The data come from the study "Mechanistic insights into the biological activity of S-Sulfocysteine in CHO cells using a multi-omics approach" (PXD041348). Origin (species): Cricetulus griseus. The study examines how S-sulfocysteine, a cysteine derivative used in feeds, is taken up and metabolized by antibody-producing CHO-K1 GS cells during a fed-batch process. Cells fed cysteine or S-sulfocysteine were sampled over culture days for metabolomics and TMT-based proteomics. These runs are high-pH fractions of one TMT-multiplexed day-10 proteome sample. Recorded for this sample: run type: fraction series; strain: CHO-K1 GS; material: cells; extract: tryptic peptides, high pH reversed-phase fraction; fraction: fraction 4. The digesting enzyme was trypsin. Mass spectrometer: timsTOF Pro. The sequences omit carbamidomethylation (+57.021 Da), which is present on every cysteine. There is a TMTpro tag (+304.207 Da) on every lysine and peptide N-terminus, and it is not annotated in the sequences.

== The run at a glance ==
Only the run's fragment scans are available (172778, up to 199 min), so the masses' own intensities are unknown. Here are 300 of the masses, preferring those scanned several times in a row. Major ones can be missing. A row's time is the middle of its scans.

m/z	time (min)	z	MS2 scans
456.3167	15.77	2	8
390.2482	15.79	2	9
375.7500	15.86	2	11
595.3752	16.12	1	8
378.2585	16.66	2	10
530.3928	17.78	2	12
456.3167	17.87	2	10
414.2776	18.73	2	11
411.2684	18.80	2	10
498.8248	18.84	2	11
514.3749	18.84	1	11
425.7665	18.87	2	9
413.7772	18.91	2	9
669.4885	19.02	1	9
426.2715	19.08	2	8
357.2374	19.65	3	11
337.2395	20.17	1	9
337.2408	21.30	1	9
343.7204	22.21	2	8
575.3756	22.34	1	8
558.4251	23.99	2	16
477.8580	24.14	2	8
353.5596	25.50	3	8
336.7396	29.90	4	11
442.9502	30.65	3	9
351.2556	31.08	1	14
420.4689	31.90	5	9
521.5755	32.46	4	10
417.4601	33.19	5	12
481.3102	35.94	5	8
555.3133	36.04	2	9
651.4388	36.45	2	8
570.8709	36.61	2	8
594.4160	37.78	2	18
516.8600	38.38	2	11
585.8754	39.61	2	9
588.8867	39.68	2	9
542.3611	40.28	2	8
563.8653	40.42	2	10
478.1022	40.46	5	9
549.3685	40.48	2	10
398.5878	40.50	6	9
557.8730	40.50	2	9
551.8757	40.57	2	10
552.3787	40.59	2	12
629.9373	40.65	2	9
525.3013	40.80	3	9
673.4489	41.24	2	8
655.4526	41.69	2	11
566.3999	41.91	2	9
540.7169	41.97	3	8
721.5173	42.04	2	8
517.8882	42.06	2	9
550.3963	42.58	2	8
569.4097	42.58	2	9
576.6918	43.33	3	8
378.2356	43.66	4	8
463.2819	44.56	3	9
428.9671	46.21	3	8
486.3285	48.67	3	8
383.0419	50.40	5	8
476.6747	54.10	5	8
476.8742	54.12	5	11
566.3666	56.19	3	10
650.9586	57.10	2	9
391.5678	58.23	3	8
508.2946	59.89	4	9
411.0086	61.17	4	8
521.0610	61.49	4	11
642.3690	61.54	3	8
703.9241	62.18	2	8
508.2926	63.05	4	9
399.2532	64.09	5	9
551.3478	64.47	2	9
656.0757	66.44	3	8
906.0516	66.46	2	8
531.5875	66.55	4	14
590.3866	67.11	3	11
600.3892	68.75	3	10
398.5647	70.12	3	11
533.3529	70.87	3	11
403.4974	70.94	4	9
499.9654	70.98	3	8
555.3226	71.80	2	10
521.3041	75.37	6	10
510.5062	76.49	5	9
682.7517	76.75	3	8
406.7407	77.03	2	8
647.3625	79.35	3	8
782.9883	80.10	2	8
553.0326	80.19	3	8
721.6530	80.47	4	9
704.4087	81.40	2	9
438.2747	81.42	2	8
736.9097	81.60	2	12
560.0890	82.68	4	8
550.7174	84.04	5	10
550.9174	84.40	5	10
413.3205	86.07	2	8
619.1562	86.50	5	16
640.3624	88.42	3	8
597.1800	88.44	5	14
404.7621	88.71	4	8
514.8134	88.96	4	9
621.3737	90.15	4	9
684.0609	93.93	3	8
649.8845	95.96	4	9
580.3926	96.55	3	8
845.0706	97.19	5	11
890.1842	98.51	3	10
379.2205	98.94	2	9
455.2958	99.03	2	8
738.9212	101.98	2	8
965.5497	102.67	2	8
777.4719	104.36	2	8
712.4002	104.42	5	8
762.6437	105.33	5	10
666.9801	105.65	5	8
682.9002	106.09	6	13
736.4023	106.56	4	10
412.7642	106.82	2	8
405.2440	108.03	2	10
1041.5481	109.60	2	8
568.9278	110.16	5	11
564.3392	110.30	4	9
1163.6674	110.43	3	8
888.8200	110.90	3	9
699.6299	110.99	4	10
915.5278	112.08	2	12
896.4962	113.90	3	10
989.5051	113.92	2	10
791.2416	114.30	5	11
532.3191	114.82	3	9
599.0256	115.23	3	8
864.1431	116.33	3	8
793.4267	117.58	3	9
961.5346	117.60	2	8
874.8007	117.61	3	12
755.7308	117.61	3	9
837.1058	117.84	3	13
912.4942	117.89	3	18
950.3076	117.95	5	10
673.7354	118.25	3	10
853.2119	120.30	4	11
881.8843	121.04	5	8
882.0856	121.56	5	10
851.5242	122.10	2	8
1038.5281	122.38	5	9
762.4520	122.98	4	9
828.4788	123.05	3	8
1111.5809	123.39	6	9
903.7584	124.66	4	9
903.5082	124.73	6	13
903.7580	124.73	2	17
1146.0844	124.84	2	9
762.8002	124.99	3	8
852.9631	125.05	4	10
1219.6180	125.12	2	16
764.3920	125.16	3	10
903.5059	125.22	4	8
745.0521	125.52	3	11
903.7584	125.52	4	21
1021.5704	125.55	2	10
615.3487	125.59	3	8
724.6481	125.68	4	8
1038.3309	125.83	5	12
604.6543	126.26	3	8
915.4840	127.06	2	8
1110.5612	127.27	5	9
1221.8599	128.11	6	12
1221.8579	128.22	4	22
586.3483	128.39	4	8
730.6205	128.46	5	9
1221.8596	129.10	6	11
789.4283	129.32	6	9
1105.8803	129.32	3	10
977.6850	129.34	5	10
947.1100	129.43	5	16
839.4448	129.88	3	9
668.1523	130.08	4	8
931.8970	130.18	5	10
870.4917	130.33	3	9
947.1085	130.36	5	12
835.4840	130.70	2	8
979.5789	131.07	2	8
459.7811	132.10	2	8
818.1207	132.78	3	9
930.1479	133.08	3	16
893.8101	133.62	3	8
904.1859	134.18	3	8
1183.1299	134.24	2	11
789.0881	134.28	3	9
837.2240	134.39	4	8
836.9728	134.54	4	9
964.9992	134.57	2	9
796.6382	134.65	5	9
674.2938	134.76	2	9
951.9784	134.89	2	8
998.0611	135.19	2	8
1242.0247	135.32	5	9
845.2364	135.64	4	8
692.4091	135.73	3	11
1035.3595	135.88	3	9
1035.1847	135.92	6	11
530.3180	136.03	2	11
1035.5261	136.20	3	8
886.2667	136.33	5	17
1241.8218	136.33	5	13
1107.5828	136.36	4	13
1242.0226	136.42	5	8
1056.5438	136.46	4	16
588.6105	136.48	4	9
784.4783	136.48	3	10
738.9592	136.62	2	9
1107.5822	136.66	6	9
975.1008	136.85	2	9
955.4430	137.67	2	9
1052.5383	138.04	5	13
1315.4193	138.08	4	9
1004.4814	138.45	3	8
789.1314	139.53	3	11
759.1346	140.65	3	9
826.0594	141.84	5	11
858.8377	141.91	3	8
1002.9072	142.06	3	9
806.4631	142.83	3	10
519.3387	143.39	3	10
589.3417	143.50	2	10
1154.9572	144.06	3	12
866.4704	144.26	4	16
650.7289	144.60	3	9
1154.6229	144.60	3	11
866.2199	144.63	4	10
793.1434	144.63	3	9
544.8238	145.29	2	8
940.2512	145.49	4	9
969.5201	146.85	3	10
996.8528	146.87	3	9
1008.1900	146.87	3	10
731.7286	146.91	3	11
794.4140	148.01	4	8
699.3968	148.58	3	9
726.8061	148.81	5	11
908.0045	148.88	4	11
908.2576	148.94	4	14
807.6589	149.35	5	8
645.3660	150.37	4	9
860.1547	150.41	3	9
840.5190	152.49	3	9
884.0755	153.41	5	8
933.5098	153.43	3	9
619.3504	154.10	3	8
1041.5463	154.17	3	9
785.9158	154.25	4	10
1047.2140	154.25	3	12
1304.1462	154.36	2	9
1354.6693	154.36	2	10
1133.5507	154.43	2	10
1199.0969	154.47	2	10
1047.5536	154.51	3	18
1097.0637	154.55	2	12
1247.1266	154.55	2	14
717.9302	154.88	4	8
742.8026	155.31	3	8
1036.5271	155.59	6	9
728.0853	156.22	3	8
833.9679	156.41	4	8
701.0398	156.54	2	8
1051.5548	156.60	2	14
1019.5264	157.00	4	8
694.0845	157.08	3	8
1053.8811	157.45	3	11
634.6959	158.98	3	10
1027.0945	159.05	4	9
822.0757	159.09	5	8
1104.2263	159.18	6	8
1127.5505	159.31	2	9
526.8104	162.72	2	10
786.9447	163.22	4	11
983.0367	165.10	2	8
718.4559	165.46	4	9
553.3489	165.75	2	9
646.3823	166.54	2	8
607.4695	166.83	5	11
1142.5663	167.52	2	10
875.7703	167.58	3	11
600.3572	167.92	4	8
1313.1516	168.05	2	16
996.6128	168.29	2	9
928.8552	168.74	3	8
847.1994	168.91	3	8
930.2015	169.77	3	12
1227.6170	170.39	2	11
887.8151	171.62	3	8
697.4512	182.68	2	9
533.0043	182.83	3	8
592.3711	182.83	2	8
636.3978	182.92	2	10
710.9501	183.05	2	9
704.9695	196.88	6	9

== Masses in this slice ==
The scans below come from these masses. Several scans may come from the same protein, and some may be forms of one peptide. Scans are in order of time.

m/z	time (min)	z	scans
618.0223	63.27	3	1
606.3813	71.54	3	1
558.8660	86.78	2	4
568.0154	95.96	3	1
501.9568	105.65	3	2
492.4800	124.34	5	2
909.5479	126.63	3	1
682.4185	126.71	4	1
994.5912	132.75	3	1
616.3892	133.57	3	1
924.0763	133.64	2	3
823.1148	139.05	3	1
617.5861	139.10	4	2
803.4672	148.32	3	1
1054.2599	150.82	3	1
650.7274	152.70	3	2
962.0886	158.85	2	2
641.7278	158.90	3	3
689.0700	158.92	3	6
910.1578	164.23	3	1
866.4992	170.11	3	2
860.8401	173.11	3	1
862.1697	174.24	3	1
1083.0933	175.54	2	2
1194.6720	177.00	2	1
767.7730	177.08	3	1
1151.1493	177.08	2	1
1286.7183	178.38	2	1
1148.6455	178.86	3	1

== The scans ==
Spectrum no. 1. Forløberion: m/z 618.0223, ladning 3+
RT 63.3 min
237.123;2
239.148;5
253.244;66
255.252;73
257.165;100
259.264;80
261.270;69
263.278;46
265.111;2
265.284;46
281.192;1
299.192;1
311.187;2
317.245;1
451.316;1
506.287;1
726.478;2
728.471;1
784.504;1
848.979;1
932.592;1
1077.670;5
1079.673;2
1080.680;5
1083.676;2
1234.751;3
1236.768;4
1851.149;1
Proposed peptide: GCGFQDKK
Confidence: 0.40
Runners-up: anything else (prob. 0.60)
Annotation: 451.316 (y1)

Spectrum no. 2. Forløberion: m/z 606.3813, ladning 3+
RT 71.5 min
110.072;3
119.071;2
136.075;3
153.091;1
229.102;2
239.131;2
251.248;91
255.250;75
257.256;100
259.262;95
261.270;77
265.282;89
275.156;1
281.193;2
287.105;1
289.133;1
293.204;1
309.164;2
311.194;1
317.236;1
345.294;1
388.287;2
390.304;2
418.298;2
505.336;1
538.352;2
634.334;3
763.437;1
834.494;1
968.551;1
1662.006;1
Proposed peptide: ISKDQVSK
Confidence: 0.90
Annotation: 418.298 (b1), 538.352 (y2), 390.304 (a1), 505.336 (b2)

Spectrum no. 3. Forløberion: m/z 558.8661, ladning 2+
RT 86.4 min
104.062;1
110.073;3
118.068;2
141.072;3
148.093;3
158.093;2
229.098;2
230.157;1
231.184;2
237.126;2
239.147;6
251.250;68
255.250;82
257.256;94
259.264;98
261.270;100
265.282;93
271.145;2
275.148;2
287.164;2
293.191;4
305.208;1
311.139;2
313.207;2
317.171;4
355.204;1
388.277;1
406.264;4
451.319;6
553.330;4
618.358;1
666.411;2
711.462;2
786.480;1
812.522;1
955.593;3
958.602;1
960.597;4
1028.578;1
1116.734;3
Proposed peptide: unknown

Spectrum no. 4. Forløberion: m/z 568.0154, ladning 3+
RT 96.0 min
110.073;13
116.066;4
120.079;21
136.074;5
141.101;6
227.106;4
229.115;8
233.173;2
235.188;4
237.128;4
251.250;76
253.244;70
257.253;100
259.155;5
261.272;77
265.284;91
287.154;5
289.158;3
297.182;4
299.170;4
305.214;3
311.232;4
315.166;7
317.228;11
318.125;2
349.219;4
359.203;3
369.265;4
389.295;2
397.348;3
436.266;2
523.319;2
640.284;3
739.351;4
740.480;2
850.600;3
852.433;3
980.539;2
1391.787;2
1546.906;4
Proposed peptide: KIIVFSACR
Confidence: 0.90
Annotation: 120.079 (imm(F)), 739.351 (y6), 369.265 (b1++), 640.284 (y5), 852.433 (y7), 850.600 (b2), 305.214 (whole tag), 318.125 (y2-NH3)

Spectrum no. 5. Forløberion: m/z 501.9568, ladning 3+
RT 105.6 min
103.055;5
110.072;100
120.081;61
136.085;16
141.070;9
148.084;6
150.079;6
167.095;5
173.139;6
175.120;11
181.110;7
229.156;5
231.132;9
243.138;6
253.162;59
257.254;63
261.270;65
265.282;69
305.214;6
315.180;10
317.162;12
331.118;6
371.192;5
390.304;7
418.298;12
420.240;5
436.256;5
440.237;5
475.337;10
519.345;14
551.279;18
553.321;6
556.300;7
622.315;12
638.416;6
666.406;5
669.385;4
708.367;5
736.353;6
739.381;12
Proposed peptide: LTFVGELAHGR
Confidence: 0.99
Annotation: 110.072 (imm(H)), 120.081 (imm(F)), 519.345 (b2), 418.298 (b1), 739.381 (y7), 175.120 (y1), 390.304 (a1), 305.214 (whole tag), 553.321 (y5), 638.416 (a3), 440.237 (y4), 371.192 (int. GELA), 666.406 (b3)

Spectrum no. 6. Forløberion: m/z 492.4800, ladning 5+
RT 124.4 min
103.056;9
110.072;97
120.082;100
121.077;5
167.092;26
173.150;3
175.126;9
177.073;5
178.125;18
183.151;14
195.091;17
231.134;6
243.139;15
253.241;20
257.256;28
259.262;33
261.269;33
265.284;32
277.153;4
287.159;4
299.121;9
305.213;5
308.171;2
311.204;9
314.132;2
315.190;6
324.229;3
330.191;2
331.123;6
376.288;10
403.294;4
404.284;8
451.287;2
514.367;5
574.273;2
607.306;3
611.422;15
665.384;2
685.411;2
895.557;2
Proposed peptide: VFNDPIHGHIEFHPLLIR
Confidence: 0.90
Annotation: 120.082 (imm(F)), 110.072 (imm(H)), 611.422 (y5), 376.288 (a1), 404.284 (b1), 514.367 (y4), 305.213 (whole tag), 324.229 (int. PLL), 308.171 (int. IHG), 665.384 (b3), 895.557 (y7)

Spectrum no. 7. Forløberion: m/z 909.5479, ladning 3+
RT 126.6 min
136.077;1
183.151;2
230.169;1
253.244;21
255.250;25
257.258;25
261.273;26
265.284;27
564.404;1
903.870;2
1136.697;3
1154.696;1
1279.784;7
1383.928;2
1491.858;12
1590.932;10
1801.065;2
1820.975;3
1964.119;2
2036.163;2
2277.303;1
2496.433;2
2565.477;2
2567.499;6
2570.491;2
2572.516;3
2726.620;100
Proposed peptide: DIVNTKPDVPLYAQLK
Confidence: 0.90
Annotation: 2726.620 (prec), 1491.858 (b8), 1590.932 (b9), 1279.784 (b6), 1136.697 (y7), 1801.065 (b11), 903.870 (prec-NH3+++), 1964.119 (b12), 136.077 (imm(Y)), 564.404 (y2)

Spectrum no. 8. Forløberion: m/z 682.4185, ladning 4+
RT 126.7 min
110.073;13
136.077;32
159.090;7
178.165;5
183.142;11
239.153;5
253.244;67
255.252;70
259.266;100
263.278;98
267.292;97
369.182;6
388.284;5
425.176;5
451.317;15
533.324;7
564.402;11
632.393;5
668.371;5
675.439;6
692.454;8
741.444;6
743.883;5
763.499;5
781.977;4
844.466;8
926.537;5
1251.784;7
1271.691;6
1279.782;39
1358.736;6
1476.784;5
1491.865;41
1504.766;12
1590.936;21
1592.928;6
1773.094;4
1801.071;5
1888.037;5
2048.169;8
Same neutral mass as scan 7, in a different charge state and at about the same time. Shared peaks include that scan's b6, b8, b9, b11 and y2.
Proposed peptide: DIVNTKPDVPLYAQLK
Confidence: 0.90
Annotation: 1491.865 (b8), 1279.782 (b6), 136.077 (imm(Y)), 1590.936 (b9), 451.317 (y1), 564.402 (y2), 692.454 (y3), 533.324 (b2), 1251.784 (a6), 675.439 (y3-NH3), 632.393 (b3), 1801.071 (b11), 763.499 (y4)

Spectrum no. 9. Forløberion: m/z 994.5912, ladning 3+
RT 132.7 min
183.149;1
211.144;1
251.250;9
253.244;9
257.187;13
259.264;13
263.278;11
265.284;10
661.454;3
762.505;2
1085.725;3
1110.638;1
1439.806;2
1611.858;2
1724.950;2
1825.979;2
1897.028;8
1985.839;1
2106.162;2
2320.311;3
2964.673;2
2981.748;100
Proposed peptide: NFTKPQDGDITAPLITPLK
Confidence: 0.90
Annotation: 2981.748 (prec), 1897.028 (b12), 661.454 (y3), 1085.725 (y7), 1611.858 (b9), 762.505 (y4), 1439.806 (b7), 1724.950 (b10), 1825.979 (b11), 1110.638 (b15++)

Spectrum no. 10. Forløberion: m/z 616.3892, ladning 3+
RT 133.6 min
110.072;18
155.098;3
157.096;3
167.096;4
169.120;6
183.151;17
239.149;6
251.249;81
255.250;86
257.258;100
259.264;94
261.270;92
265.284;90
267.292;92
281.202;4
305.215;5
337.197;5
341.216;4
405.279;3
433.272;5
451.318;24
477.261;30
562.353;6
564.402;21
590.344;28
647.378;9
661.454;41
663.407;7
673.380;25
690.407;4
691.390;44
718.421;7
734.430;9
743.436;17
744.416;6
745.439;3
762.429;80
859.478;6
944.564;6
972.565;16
Against scan 9, this peptide measures about 1134.61 Da lighter. Recurring here: that scan's y3. Shifted by that mass: that scan's b9 to 477.261 (b2 here), b10 to 590.344 (b3 here), b12 to 762.429 (b5 here).
Proposed peptide: GDITAPLITPLK
Confidence: 0.99
Annotation: 762.429 (b5), 691.390 (b4), 661.454 (y3), 477.261 (b2), 590.344 (b3), 673.380 (b4-H2O), 451.318 (y1), 564.402 (y2), 972.565 (b7), 734.430 (a5), 859.478 (b6), 744.416 (b5-H2O), 562.353 (a3), 944.564 (a7), 305.215 (whole tag)

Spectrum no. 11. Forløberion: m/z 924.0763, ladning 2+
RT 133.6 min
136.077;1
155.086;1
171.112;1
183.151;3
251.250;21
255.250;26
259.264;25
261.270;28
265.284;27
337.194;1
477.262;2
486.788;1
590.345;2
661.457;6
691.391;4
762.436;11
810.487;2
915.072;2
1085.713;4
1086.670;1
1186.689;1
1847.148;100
The same neutral mass as scan 10, in a different charge state and at about the same time. The peaks in common include scan 10's b2, b3, b4, b5 and y3.
Proposed peptide: GDITAPLITPLK
Confidence: 0.90
Annotation: 1847.148 (prec), 762.436 (b5), 661.457 (y3), 1085.713 (y7), 691.391 (b4), 477.262 (b2), 590.345 (b3), 915.072 (prec-H2O++), 1186.689 (b9)

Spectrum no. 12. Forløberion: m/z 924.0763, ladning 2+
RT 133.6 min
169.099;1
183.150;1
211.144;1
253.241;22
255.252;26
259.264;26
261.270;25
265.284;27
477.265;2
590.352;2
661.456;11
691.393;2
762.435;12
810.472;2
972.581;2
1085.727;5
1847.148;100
The same precursor as scan 11 and at about the same time. Recurring here: that scan's b2, b3, b4, b5, y3 and y7.
Proposed peptide: GDITAPLITPLK
Confidence: 0.90
Annotation: 1847.148 (prec), 762.435 (b5), 661.456 (y3), 1085.727 (y7), 477.265 (b2), 691.393 (b4), 972.581 (b7), 590.352 (b3)

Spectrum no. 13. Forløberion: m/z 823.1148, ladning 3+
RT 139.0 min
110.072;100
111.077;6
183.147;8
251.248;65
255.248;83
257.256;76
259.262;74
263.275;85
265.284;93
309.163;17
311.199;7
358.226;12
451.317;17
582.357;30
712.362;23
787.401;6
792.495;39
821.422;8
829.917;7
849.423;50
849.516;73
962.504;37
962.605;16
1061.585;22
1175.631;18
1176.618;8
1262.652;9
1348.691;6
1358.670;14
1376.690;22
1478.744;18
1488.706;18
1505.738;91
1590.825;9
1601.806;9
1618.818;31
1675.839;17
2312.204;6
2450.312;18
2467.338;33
Proposed peptide: MFEHLVNSNELGPIMK
Confidence: 0.99
Annotation: 110.072 (imm(H)), 1505.738 (b10), 849.516 (y5), 849.423 (b4), 792.495 (y4), 962.504 (b5), 2467.338 (prec), 1618.818 (b11), 582.357 (y2), 712.362 (b3), 1376.690 (b9), 1061.585 (b6), 1175.631 (b7), 1488.706 (b10-NH3), 1675.839 (b12), 451.317 (y1), 962.605 (y6), 1358.670 (b9-H2O), 1262.652 (b8), 1590.825 (a11), 1601.806 (b11-NH3), 821.422 (a4), 829.917 (b12-NH3++), 1348.691 (a9), 111.077 (imm(H) isotope)

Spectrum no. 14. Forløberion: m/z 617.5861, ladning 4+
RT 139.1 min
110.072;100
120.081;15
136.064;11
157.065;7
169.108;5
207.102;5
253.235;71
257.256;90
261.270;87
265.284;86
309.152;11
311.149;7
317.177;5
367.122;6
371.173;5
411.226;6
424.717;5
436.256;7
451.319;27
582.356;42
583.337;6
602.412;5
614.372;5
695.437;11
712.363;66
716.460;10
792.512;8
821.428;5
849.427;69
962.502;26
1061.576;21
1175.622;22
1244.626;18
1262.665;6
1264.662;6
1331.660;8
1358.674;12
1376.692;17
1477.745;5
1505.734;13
Same neutral mass as scan 13, in a different charge state and at about the same time. Recurring here: scan 13's b6, b7, b8, b9, b10, y1, y2 and y4.
Proposed peptide: MFEHLVNSNELGPIMK
Confidence: 0.99
Annotation: 110.072 (imm(H)), 849.427 (b4), 712.363 (b3), 582.356 (y2), 451.319 (y1), 962.502 (b5), 1175.622 (b7), 1061.576 (b6), 1244.626 (b8-H2O), 1376.692 (b9), 120.081 (imm(F)), 1505.734 (b10), 1358.674 (b9-H2O), 695.437 (y3), 792.512 (y4), 436.256 (b1), 1262.665 (b8), 821.428 (a4), 1477.745 (a10)

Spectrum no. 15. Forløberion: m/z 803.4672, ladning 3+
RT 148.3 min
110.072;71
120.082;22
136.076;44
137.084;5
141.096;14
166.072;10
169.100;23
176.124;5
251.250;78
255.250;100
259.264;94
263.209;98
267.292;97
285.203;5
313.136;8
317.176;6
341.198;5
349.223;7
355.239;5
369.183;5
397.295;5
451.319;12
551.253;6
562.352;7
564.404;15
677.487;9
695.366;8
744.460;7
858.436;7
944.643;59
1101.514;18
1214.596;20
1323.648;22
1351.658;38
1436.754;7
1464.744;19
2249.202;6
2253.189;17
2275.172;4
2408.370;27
Proposed peptide: FDQYNELHLPAVILK
Confidence: 0.99
Annotation: 110.072 (imm(H)), 944.643 (y6), 136.076 (imm(Y)), 1351.658 (b8), 2408.370 (prec), 120.082 (imm(F)), 1214.596 (b7), 1464.744 (b9), 1101.514 (b6), 564.404 (y2), 451.319 (y1), 677.487 (y3), 695.366 (b3), 858.436 (b4), 1436.754 (a9)

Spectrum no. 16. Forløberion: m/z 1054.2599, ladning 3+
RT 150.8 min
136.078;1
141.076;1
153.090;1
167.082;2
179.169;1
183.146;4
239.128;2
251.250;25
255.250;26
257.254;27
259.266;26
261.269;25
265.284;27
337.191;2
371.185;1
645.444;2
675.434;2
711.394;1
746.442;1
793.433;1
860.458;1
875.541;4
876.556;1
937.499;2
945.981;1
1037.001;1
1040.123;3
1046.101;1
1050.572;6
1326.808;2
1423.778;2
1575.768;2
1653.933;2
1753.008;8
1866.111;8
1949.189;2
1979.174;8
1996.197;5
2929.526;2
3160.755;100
Proposed peptide: QSGSTTALPLYFVGLYCDKK
Confidence: 0.60
Runners-up: anything else (prob. 0.40)
Annotation: 3160.755 (prec), 1050.572 (b8), 1423.778 (b11), 937.499 (b7), 136.078 (imm(Y)), 746.442 (y7++)

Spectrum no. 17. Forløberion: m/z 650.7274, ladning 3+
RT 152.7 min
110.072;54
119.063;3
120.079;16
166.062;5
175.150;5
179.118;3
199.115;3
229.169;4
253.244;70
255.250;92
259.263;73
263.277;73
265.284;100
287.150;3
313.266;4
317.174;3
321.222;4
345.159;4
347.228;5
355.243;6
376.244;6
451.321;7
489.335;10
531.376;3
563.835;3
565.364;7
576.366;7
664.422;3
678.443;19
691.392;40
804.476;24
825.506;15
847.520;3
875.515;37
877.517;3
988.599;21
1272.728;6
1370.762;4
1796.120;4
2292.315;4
Proposed peptide: ALSDLALHFLNK
Confidence: 0.99
Annotation: 110.072 (imm(H)), 691.392 (b4), 875.515 (b6), 804.476 (b5), 988.599 (b7), 678.443 (y3), 120.079 (imm(F)), 825.506 (y4), 489.335 (b2), 565.364 (y2), 451.321 (y1), 576.366 (b3), 1272.728 (b9), 847.520 (a6)

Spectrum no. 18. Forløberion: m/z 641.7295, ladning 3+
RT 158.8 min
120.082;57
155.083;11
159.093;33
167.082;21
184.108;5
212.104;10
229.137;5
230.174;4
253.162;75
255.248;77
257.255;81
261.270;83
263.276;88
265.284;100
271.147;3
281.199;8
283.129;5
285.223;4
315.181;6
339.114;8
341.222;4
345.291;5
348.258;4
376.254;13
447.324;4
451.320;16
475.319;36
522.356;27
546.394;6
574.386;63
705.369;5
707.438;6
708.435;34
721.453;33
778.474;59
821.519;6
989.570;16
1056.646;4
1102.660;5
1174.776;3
Proposed peptide: AVVFGPNLLWAK
Confidence: 0.99
Annotation: 574.386 (b3), 778.474 (b5), 120.082 (imm(F)), 475.319 (b2), 708.435 (y3), 159.093 (imm(W)), 721.453 (b4), 522.356 (y2), 989.570 (b7), 451.320 (y1), 376.254 (b1), 546.394 (a3), 821.519 (y4), 1102.660 (b8), 447.324 (a2), 348.258 (a1)

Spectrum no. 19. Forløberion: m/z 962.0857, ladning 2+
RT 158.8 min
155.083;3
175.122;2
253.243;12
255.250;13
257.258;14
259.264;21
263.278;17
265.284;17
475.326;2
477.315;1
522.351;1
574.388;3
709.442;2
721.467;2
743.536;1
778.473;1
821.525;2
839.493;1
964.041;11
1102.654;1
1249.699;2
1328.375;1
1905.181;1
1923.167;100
The same neutral mass as scan 18, at another charge and at about the same time. Recurring here: scan 18's b2, b3, b4, b5, b8, y2 and y4.
Proposed peptide: AVVFGPNLLWAK
Confidence: 0.90
Annotation: 1923.167 (prec), 574.388 (b3), 821.525 (y4), 721.467 (b4), 475.326 (b2), 778.473 (b5), 522.351 (y2), 1102.654 (b8)

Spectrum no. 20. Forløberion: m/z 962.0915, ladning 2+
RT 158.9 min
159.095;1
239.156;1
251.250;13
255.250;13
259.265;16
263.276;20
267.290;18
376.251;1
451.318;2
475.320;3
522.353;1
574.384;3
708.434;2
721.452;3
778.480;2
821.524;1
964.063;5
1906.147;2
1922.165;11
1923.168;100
Same neutral mass as scan 18, in a different charge state and at about the same time. The peaks in common include scan 18's b2, b3, b4, b5, y1, y2, y3 and y4.
Proposed peptide: AVVFGPNLLWAK
Confidence: 0.90
Annotation: 1923.168 (prec), 721.452 (b4), 574.384 (b3), 475.320 (b2), 778.480 (b5), 451.318 (y1), 708.434 (y3), 522.353 (y2), 821.524 (y4), 376.251 (b1)

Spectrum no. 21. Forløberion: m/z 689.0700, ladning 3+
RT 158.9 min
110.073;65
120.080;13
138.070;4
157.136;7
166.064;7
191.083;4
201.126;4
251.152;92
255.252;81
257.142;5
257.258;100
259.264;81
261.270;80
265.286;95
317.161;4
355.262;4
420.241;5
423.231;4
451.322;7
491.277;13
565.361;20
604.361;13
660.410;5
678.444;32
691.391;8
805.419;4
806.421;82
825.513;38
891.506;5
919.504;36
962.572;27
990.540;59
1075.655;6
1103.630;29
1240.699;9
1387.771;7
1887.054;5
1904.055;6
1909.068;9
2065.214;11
Relative to scan 17, the neutral mass is about 115.03 Da heavier. Recurring here: that scan's y1, y2, y3 and y4. Shifted by that mass: scan 17's b2 to 604.361 (b3 here), b3 to 691.391 (b4 here), b4 to 806.421 (b5 here), b5 to 919.504 (b6 here), b6 to 990.540 (b7 here).
Proposed peptide: DALSDLALHFLNK
Confidence: 0.99
Annotation: 251.152 (int. LH), 806.421 (b5), 110.073 (imm(H)), 990.540 (b7), 825.513 (y4), 919.504 (b6), 678.444 (y3), 1103.630 (b8), 962.572 (y5), 565.361 (y2), 604.361 (b3), 491.277 (b2), 120.080 (imm(F)), 691.391 (b4), 451.322 (y1), 1075.655 (y6), 420.241 (b1), 891.506 (a6)

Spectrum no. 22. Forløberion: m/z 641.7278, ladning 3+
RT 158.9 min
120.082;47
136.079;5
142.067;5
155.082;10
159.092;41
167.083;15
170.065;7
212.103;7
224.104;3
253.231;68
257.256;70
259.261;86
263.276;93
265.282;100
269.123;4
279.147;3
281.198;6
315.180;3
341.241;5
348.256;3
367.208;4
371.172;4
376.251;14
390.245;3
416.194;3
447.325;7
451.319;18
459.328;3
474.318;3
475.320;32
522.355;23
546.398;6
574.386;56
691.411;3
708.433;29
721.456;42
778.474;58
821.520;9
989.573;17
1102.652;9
Same neutral mass as scan 19, in a different charge state and at about the same time. The peaks in common include scan 19's b2, b3, b4, b5, b8, y2 and y4.
Proposed peptide: AVVFGPNLLWAK
Confidence: 0.99
Annotation: 778.474 (b5), 574.386 (b3), 120.082 (imm(F)), 721.456 (b4), 159.092 (imm(W)), 475.320 (b2), 708.433 (y3), 522.355 (y2), 451.319 (y1), 989.573 (b7), 376.251 (b1), 155.082 (int. GP), 821.520 (y4), 1102.652 (b8), 212.103 (int. PN), 447.325 (a2), 546.398 (a3), 269.123 (int. GPN), 348.256 (a1), 691.411 (y3-NH3), 416.194 (int. FGPN)

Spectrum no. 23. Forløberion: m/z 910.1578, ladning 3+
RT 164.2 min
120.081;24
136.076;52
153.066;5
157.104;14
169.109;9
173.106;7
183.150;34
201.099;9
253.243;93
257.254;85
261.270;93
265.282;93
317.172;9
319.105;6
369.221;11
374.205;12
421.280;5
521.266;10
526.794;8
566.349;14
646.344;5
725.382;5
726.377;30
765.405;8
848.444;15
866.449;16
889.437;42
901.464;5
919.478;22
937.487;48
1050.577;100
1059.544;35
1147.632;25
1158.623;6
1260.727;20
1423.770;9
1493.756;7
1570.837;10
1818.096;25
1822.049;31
Proposed peptide: QSGSTTALPLYFVGLYCDK
Confidence: 0.99
Annotation: 1050.577 (b8), 136.076 (imm(Y)), 937.487 (b7), 889.437 (y4), 1059.544 (y6), 726.377 (y3), 1147.632 (b9), 120.081 (imm(F)), 919.478 (b7-H2O), 1260.727 (b10), 866.449 (b6), 848.444 (b6-H2O), 566.349 (y2), 374.205 (int. PLY), 1570.837 (b12), 521.266 (y6-H2O++), 1423.770 (b11), 765.405 (b5), 1158.623 (y7), 646.344 (b4-H2O)

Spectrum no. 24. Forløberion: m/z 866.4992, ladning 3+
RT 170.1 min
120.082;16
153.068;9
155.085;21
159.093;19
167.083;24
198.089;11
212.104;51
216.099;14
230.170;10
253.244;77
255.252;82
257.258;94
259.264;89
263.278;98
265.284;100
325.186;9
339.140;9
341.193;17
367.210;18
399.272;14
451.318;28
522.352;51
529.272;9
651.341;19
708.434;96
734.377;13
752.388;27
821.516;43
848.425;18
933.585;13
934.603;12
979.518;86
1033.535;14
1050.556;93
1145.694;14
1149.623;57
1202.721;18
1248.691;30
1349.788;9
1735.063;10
Compared with scan 20, the neutral mass is about 674.31 Da heavier. The peaks in common include scan 20's y1, y2, y3 and y4. Moved by the same mass: scan 20's b1 to 1050.556 (b7 here), b2 to 1149.623 (b8 here), b3 to 1248.691 (b9 here).
Proposed peptide: MTNTNLAVVFGPNLLWAK
Confidence: 0.99
Annotation: 708.434 (y3), 1050.556 (b7), 979.518 (b6), 1149.623 (b8), 522.352 (y2), 212.104 (int. PN), 821.516 (y4), 1248.691 (b9), 451.318 (y1), 752.388 (b4), 651.341 (b3), 159.093 (imm(W)), 848.425 (b5-H2O), 1202.721 (y8), 120.082 (imm(F)), 1145.694 (y7), 216.099 (int. TN), 1033.535 (b7-NH3), 734.377 (b4-H2O), 934.603 (y5), 325.186 (int. PNL), 1349.788 (y9)

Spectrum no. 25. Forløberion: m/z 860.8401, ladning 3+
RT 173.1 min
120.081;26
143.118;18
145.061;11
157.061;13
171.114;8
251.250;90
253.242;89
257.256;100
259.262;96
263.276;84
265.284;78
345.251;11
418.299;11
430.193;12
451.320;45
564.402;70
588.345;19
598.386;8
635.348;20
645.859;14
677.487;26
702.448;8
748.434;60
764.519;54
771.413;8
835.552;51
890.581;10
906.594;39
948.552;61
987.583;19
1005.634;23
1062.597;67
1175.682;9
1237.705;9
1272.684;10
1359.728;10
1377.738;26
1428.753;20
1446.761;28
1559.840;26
Proposed peptide: NLAVEQLALSAEFPVPLPVLR
Confidence: 0.60
Runners-up: CKLCGRGFVSSGVLK (prob. 0.15); anything else (prob. 0.25)
Annotation for the leading candidate: 120.081 (imm(F)), 890.581 (y8), 702.448 (b4)
Looks chimeric with: IGCLLSGGLDSSLVAASLLK (3+, m/z 861.50): 451.320 (y1), 564.402 (y2), 635.348 (b3), 677.487 (y3), 748.434 (b4), 764.519 (y4), 835.552 (y5), 906.594 (y6), 948.552 (b6), 1062.597 (b8), 1175.682 (b9), 1377.738 (b11)

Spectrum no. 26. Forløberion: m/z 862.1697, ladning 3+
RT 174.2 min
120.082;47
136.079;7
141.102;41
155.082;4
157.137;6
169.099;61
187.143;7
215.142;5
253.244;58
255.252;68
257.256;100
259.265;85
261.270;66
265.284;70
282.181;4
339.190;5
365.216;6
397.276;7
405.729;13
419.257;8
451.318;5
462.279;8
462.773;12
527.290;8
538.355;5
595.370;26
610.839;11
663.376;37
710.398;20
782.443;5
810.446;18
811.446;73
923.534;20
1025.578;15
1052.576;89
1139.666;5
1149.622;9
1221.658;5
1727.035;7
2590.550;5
Proposed peptide: NPFFLEPAIIITITDGSK
Confidence: 0.99
Annotation: 1052.576 (b6), 811.446 (y5), 120.082 (imm(F)), 663.376 (b3), 595.370 (y3), 923.534 (b5), 710.398 (y4), 810.446 (b4), 1025.578 (y7), 462.773 (y6++), 1149.622 (b7), 419.257 (b1), 451.318 (y1), 538.355 (y2), 282.181 (int. PAI)

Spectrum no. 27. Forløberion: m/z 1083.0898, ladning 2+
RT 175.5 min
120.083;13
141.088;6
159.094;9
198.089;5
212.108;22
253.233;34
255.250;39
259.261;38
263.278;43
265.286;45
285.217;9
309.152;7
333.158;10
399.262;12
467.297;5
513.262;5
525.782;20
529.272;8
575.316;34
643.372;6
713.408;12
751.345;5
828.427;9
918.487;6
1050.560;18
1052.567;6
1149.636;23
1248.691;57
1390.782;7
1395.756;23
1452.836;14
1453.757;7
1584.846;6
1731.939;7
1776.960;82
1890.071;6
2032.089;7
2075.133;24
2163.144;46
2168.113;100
Compared with scan 24, this peptide measures about 432.31 Da lighter. Shared peaks include that scan's b7, b8 and b9.
Proposed peptide: MTNTNLAVVFGPNLLWA
Confidence: 0.90
Annotation: 1776.960 (b14), 1248.691 (b9), 1149.636 (b8), 1395.756 (b10), 1050.560 (b7), 120.083 (imm(F)), 713.408 (y6), 159.094 (imm(W)), 1890.071 (b15)

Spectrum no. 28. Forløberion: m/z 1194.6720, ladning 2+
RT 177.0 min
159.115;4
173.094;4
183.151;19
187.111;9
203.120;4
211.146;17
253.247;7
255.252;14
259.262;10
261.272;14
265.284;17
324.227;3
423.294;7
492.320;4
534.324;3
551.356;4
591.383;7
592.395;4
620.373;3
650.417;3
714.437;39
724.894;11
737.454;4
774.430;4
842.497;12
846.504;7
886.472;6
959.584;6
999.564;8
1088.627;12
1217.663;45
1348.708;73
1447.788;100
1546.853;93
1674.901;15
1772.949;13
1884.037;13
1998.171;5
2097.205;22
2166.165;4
Proposed peptide: GGISNILEEMVVQPLLVSVS
Confidence: 0.90
Annotation: 1447.788 (b11), 1546.853 (b12), 1348.708 (b10), 1217.663 (b9), 714.437 (y7), 2097.205 (b17), 183.151 (int. PL-CO), 211.146 (int. PL), 1674.901 (b13), 1088.627 (b8), 842.497 (y8), 187.111 (y2-H2O), 846.504 (b6), 423.294 (int. PLLV), 959.584 (b7), 324.227 (int. PLL)

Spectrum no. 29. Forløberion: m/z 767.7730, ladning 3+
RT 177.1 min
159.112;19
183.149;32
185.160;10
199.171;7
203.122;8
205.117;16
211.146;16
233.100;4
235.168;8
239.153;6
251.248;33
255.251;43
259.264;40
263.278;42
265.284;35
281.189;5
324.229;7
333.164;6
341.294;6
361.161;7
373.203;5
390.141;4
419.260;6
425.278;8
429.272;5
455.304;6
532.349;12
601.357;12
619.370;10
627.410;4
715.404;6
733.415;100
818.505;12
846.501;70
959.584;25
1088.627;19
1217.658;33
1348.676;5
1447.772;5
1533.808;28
Compared with scan 28, the neutral mass is about 87.03 Da lighter. Recurring here: that scan's b6, b7, b8, b9 and b11. Shifted by that mass: scan 28's y7 to 627.410 (y6 here).
Proposed peptide: GGISNILEEMVVQPLLVSV
Confidence: 0.99
Annotation: 733.415 (b5), 846.501 (b6), 1217.658 (b9), 183.149 (int. PL-CO), 959.584 (b7), 1088.627 (b8), 211.146 (int. PL), 205.117 (y2), 532.349 (b3), 818.505 (a6), 601.357 (b4-H2O), 619.370 (b4), 324.229 (int. PLL), 419.260 (b2), 715.404 (b5-H2O), 1447.772 (b11), 627.410 (y6)

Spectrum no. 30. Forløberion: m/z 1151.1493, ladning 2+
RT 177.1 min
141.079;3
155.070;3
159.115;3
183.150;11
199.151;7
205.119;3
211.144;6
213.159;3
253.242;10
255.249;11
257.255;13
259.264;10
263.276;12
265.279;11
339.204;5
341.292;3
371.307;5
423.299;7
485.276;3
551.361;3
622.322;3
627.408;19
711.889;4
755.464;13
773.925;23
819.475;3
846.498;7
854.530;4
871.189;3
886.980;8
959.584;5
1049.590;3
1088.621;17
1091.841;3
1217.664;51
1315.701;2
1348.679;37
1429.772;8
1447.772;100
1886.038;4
Same neutral mass as scan 29, at another charge and at about the same time. The peaks in common include that scan's b6, b7, b8, b9, b11, y2 and y6.
Proposed peptide: GGISNILEEMVVQPLLVSV
Confidence: 0.90
Annotation: 1447.772 (b11), 1217.664 (b9), 627.408 (y6), 1088.621 (b8), 755.464 (y7), 183.150 (int. PL-CO), 1429.772 (b11-H2O), 846.498 (b6), 211.144 (int. PL), 339.204 (int. QPL), 959.584 (b7), 854.530 (y8), 205.119 (y2), 213.159 (int. LV)

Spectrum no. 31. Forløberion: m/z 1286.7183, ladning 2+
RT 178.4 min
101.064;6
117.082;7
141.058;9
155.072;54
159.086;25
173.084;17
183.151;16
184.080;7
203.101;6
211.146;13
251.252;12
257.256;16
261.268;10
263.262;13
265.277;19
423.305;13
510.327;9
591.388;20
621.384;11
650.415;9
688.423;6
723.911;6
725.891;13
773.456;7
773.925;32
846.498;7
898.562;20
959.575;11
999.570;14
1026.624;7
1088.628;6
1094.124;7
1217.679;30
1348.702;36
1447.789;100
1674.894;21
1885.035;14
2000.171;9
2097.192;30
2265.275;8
Relative to scan 28, the neutral mass is about 184.09 Da heavier. The peaks in common include scan 28's b6, b7, b8, b9, b10, b11, b13 and b17.
Proposed peptide: GGISNILEEMVVQPLLVSVSAL
Confidence: 0.90
Annotation: 1447.789 (b11), 1348.702 (b10), 1217.679 (b9), 2097.192 (b17), 1674.894 (b13), 898.562 (y9), 183.151 (int. PL-CO), 1885.035 (b15), 211.146 (int. PL), 959.575 (b7), 510.327 (int. PLLVS), 2265.275 (b19-H2O), 846.498 (b6), 1026.624 (y10), 688.423 (y7), 1088.628 (b8)

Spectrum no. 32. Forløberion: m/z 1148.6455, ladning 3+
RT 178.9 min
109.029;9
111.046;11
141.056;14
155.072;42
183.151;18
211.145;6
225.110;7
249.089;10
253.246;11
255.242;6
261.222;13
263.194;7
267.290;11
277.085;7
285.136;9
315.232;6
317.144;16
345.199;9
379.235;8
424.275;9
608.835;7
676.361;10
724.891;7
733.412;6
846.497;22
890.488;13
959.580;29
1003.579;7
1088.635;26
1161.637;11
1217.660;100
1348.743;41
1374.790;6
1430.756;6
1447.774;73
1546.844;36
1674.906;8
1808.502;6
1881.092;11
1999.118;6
Against scan 31, the neutral mass is about 871.49 Da heavier. Shared peaks include that scan's b6, b7, b8, b9, b11 and b13.
Proposed peptide: GGISNILEEMVVQPLLVSVSALTLATETVR
Confidence: 0.90
Annotation: 1217.660 (b9), 1447.774 (b11), 1546.844 (b12), 959.580 (b7), 1088.635 (b8), 846.497 (b6), 890.488 (y8), 1881.092 (y18-NH3), 1161.637 (y11), 676.361 (y6), 1674.906 (b13), 1003.579 (y9), 211.145 (int. PL), 733.412 (b5), 1430.756 (b11-NH3)

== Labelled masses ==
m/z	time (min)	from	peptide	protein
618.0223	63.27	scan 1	GCGFQDKK (only a guess)	Deoxynucleoside triphosphate triphosphohydrolase SAMHD1 (A0A8C2M3H4), if the peptide is right
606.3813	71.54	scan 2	ISKDQVSK	Deoxynucleoside triphosphate triphosphohydrolase SAMHD1 (A0A8C2M3H4)
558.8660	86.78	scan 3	not assigned	-
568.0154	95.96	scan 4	KIIVFSACR	Arhgap1
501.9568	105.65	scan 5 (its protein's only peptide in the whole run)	LTFVGELAHGR	alpha-1,2-Mannosidase (A0A9J7G7W7) (rests on one peptide)
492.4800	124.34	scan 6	VFNDPIHGHIEFHPLLIR	Deoxynucleoside triphosphate triphosphohydrolase SAMHD1 (A0A8C2M3H4)
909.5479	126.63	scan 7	DIVNTKPDVPLYAQLK	Deoxynucleoside triphosphate triphosphohydrolase SAMHD1 (A0A8C2M3H4)
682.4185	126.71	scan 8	DIVNTKPDVPLYAQLK	Deoxynucleoside triphosphate triphosphohydrolase SAMHD1 (A0A8C2M3H4)
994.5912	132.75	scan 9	NFTKPQDGDITAPLITPLK	Deoxynucleoside triphosphate triphosphohydrolase SAMHD1 (A0A8C2M3H4)
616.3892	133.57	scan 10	GDITAPLITPLK	Deoxynucleoside triphosphate triphosphohydrolase SAMHD1 (A0A8C2M3H4)
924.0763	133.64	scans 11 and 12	GDITAPLITPLK	Deoxynucleoside triphosphate triphosphohydrolase SAMHD1 (A0A8C2M3H4)
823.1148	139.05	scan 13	MFEHLVNSNELGPIMK	Deoxynucleoside triphosphate triphosphohydrolase SAMHD1 (A0A8C2M3H4)
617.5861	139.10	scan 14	MFEHLVNSNELGPIMK	Deoxynucleoside triphosphate triphosphohydrolase SAMHD1 (A0A8C2M3H4)
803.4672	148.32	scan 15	FDQYNELHLPAVILK	Arhgap1
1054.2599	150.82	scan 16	QSGSTTALPLYFVGLYCDKK (uncertain)	Mrpl44, if the peptide is right
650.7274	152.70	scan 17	ALSDLALHFLNK	Cct4
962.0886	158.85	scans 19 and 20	AVVFGPNLLWAK	Arhgap1
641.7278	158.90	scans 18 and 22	AVVFGPNLLWAK	Arhgap1
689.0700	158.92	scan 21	DALSDLALHFLNK	Cct4
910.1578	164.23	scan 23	QSGSTTALPLYFVGLYCDK	Mrpl44
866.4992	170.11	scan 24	MTNTNLAVVFGPNLLWAK	Arhgap1
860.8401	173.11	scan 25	NLAVEQLALSAEFPVPLPVLR (uncertain)	Mrpl44, if the peptide is right
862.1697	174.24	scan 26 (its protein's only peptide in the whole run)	NPFFLEPAIIITITDGSK	Ints6 (rests on one peptide)
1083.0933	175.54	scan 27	MTNTNLAVVFGPNLLWA	Arhgap1
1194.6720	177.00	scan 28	GGISNILEEMVVQPLLVSVS	Cct4
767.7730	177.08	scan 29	GGISNILEEMVVQPLLVSV	Cct4
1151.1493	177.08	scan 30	GGISNILEEMVVQPLLVSV	Cct4
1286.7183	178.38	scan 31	GGISNILEEMVVQPLLVSVSAL	Cct4
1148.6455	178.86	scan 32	GGISNILEEMVVQPLLVSVSALTLATETVR	Cct4

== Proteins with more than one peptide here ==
- Scans 2, 6, 7, 8, 9, 10, 11, 12, 13 and 14: 6 peptides of Deoxynucleoside triphosphate triphosphohydrolase SAMHD1 (A0A8C2M3H4). These scans cover residues 153-170, 276-291, 520-535, 573-580 and 618-636 of its 657 residues. Scan 1 may belong here too.
- Scans 4, 15, 18, 19, 20, 22, 24 and 27: 5 peptides of Rho GTPase-activating protein 1 (Arhgap1, G3GYJ1). These scans cover residues 84-92, 305-319 and 387-404 of its 439 residues.
- Scans 17, 21, 28, 29, 30, 31 and 32: 6 peptides of T-complex protein 1 subunit delta (Cct4, A0A8C2MDL6). These scans cover residues 307-319 and 498-527 of its 539 residues.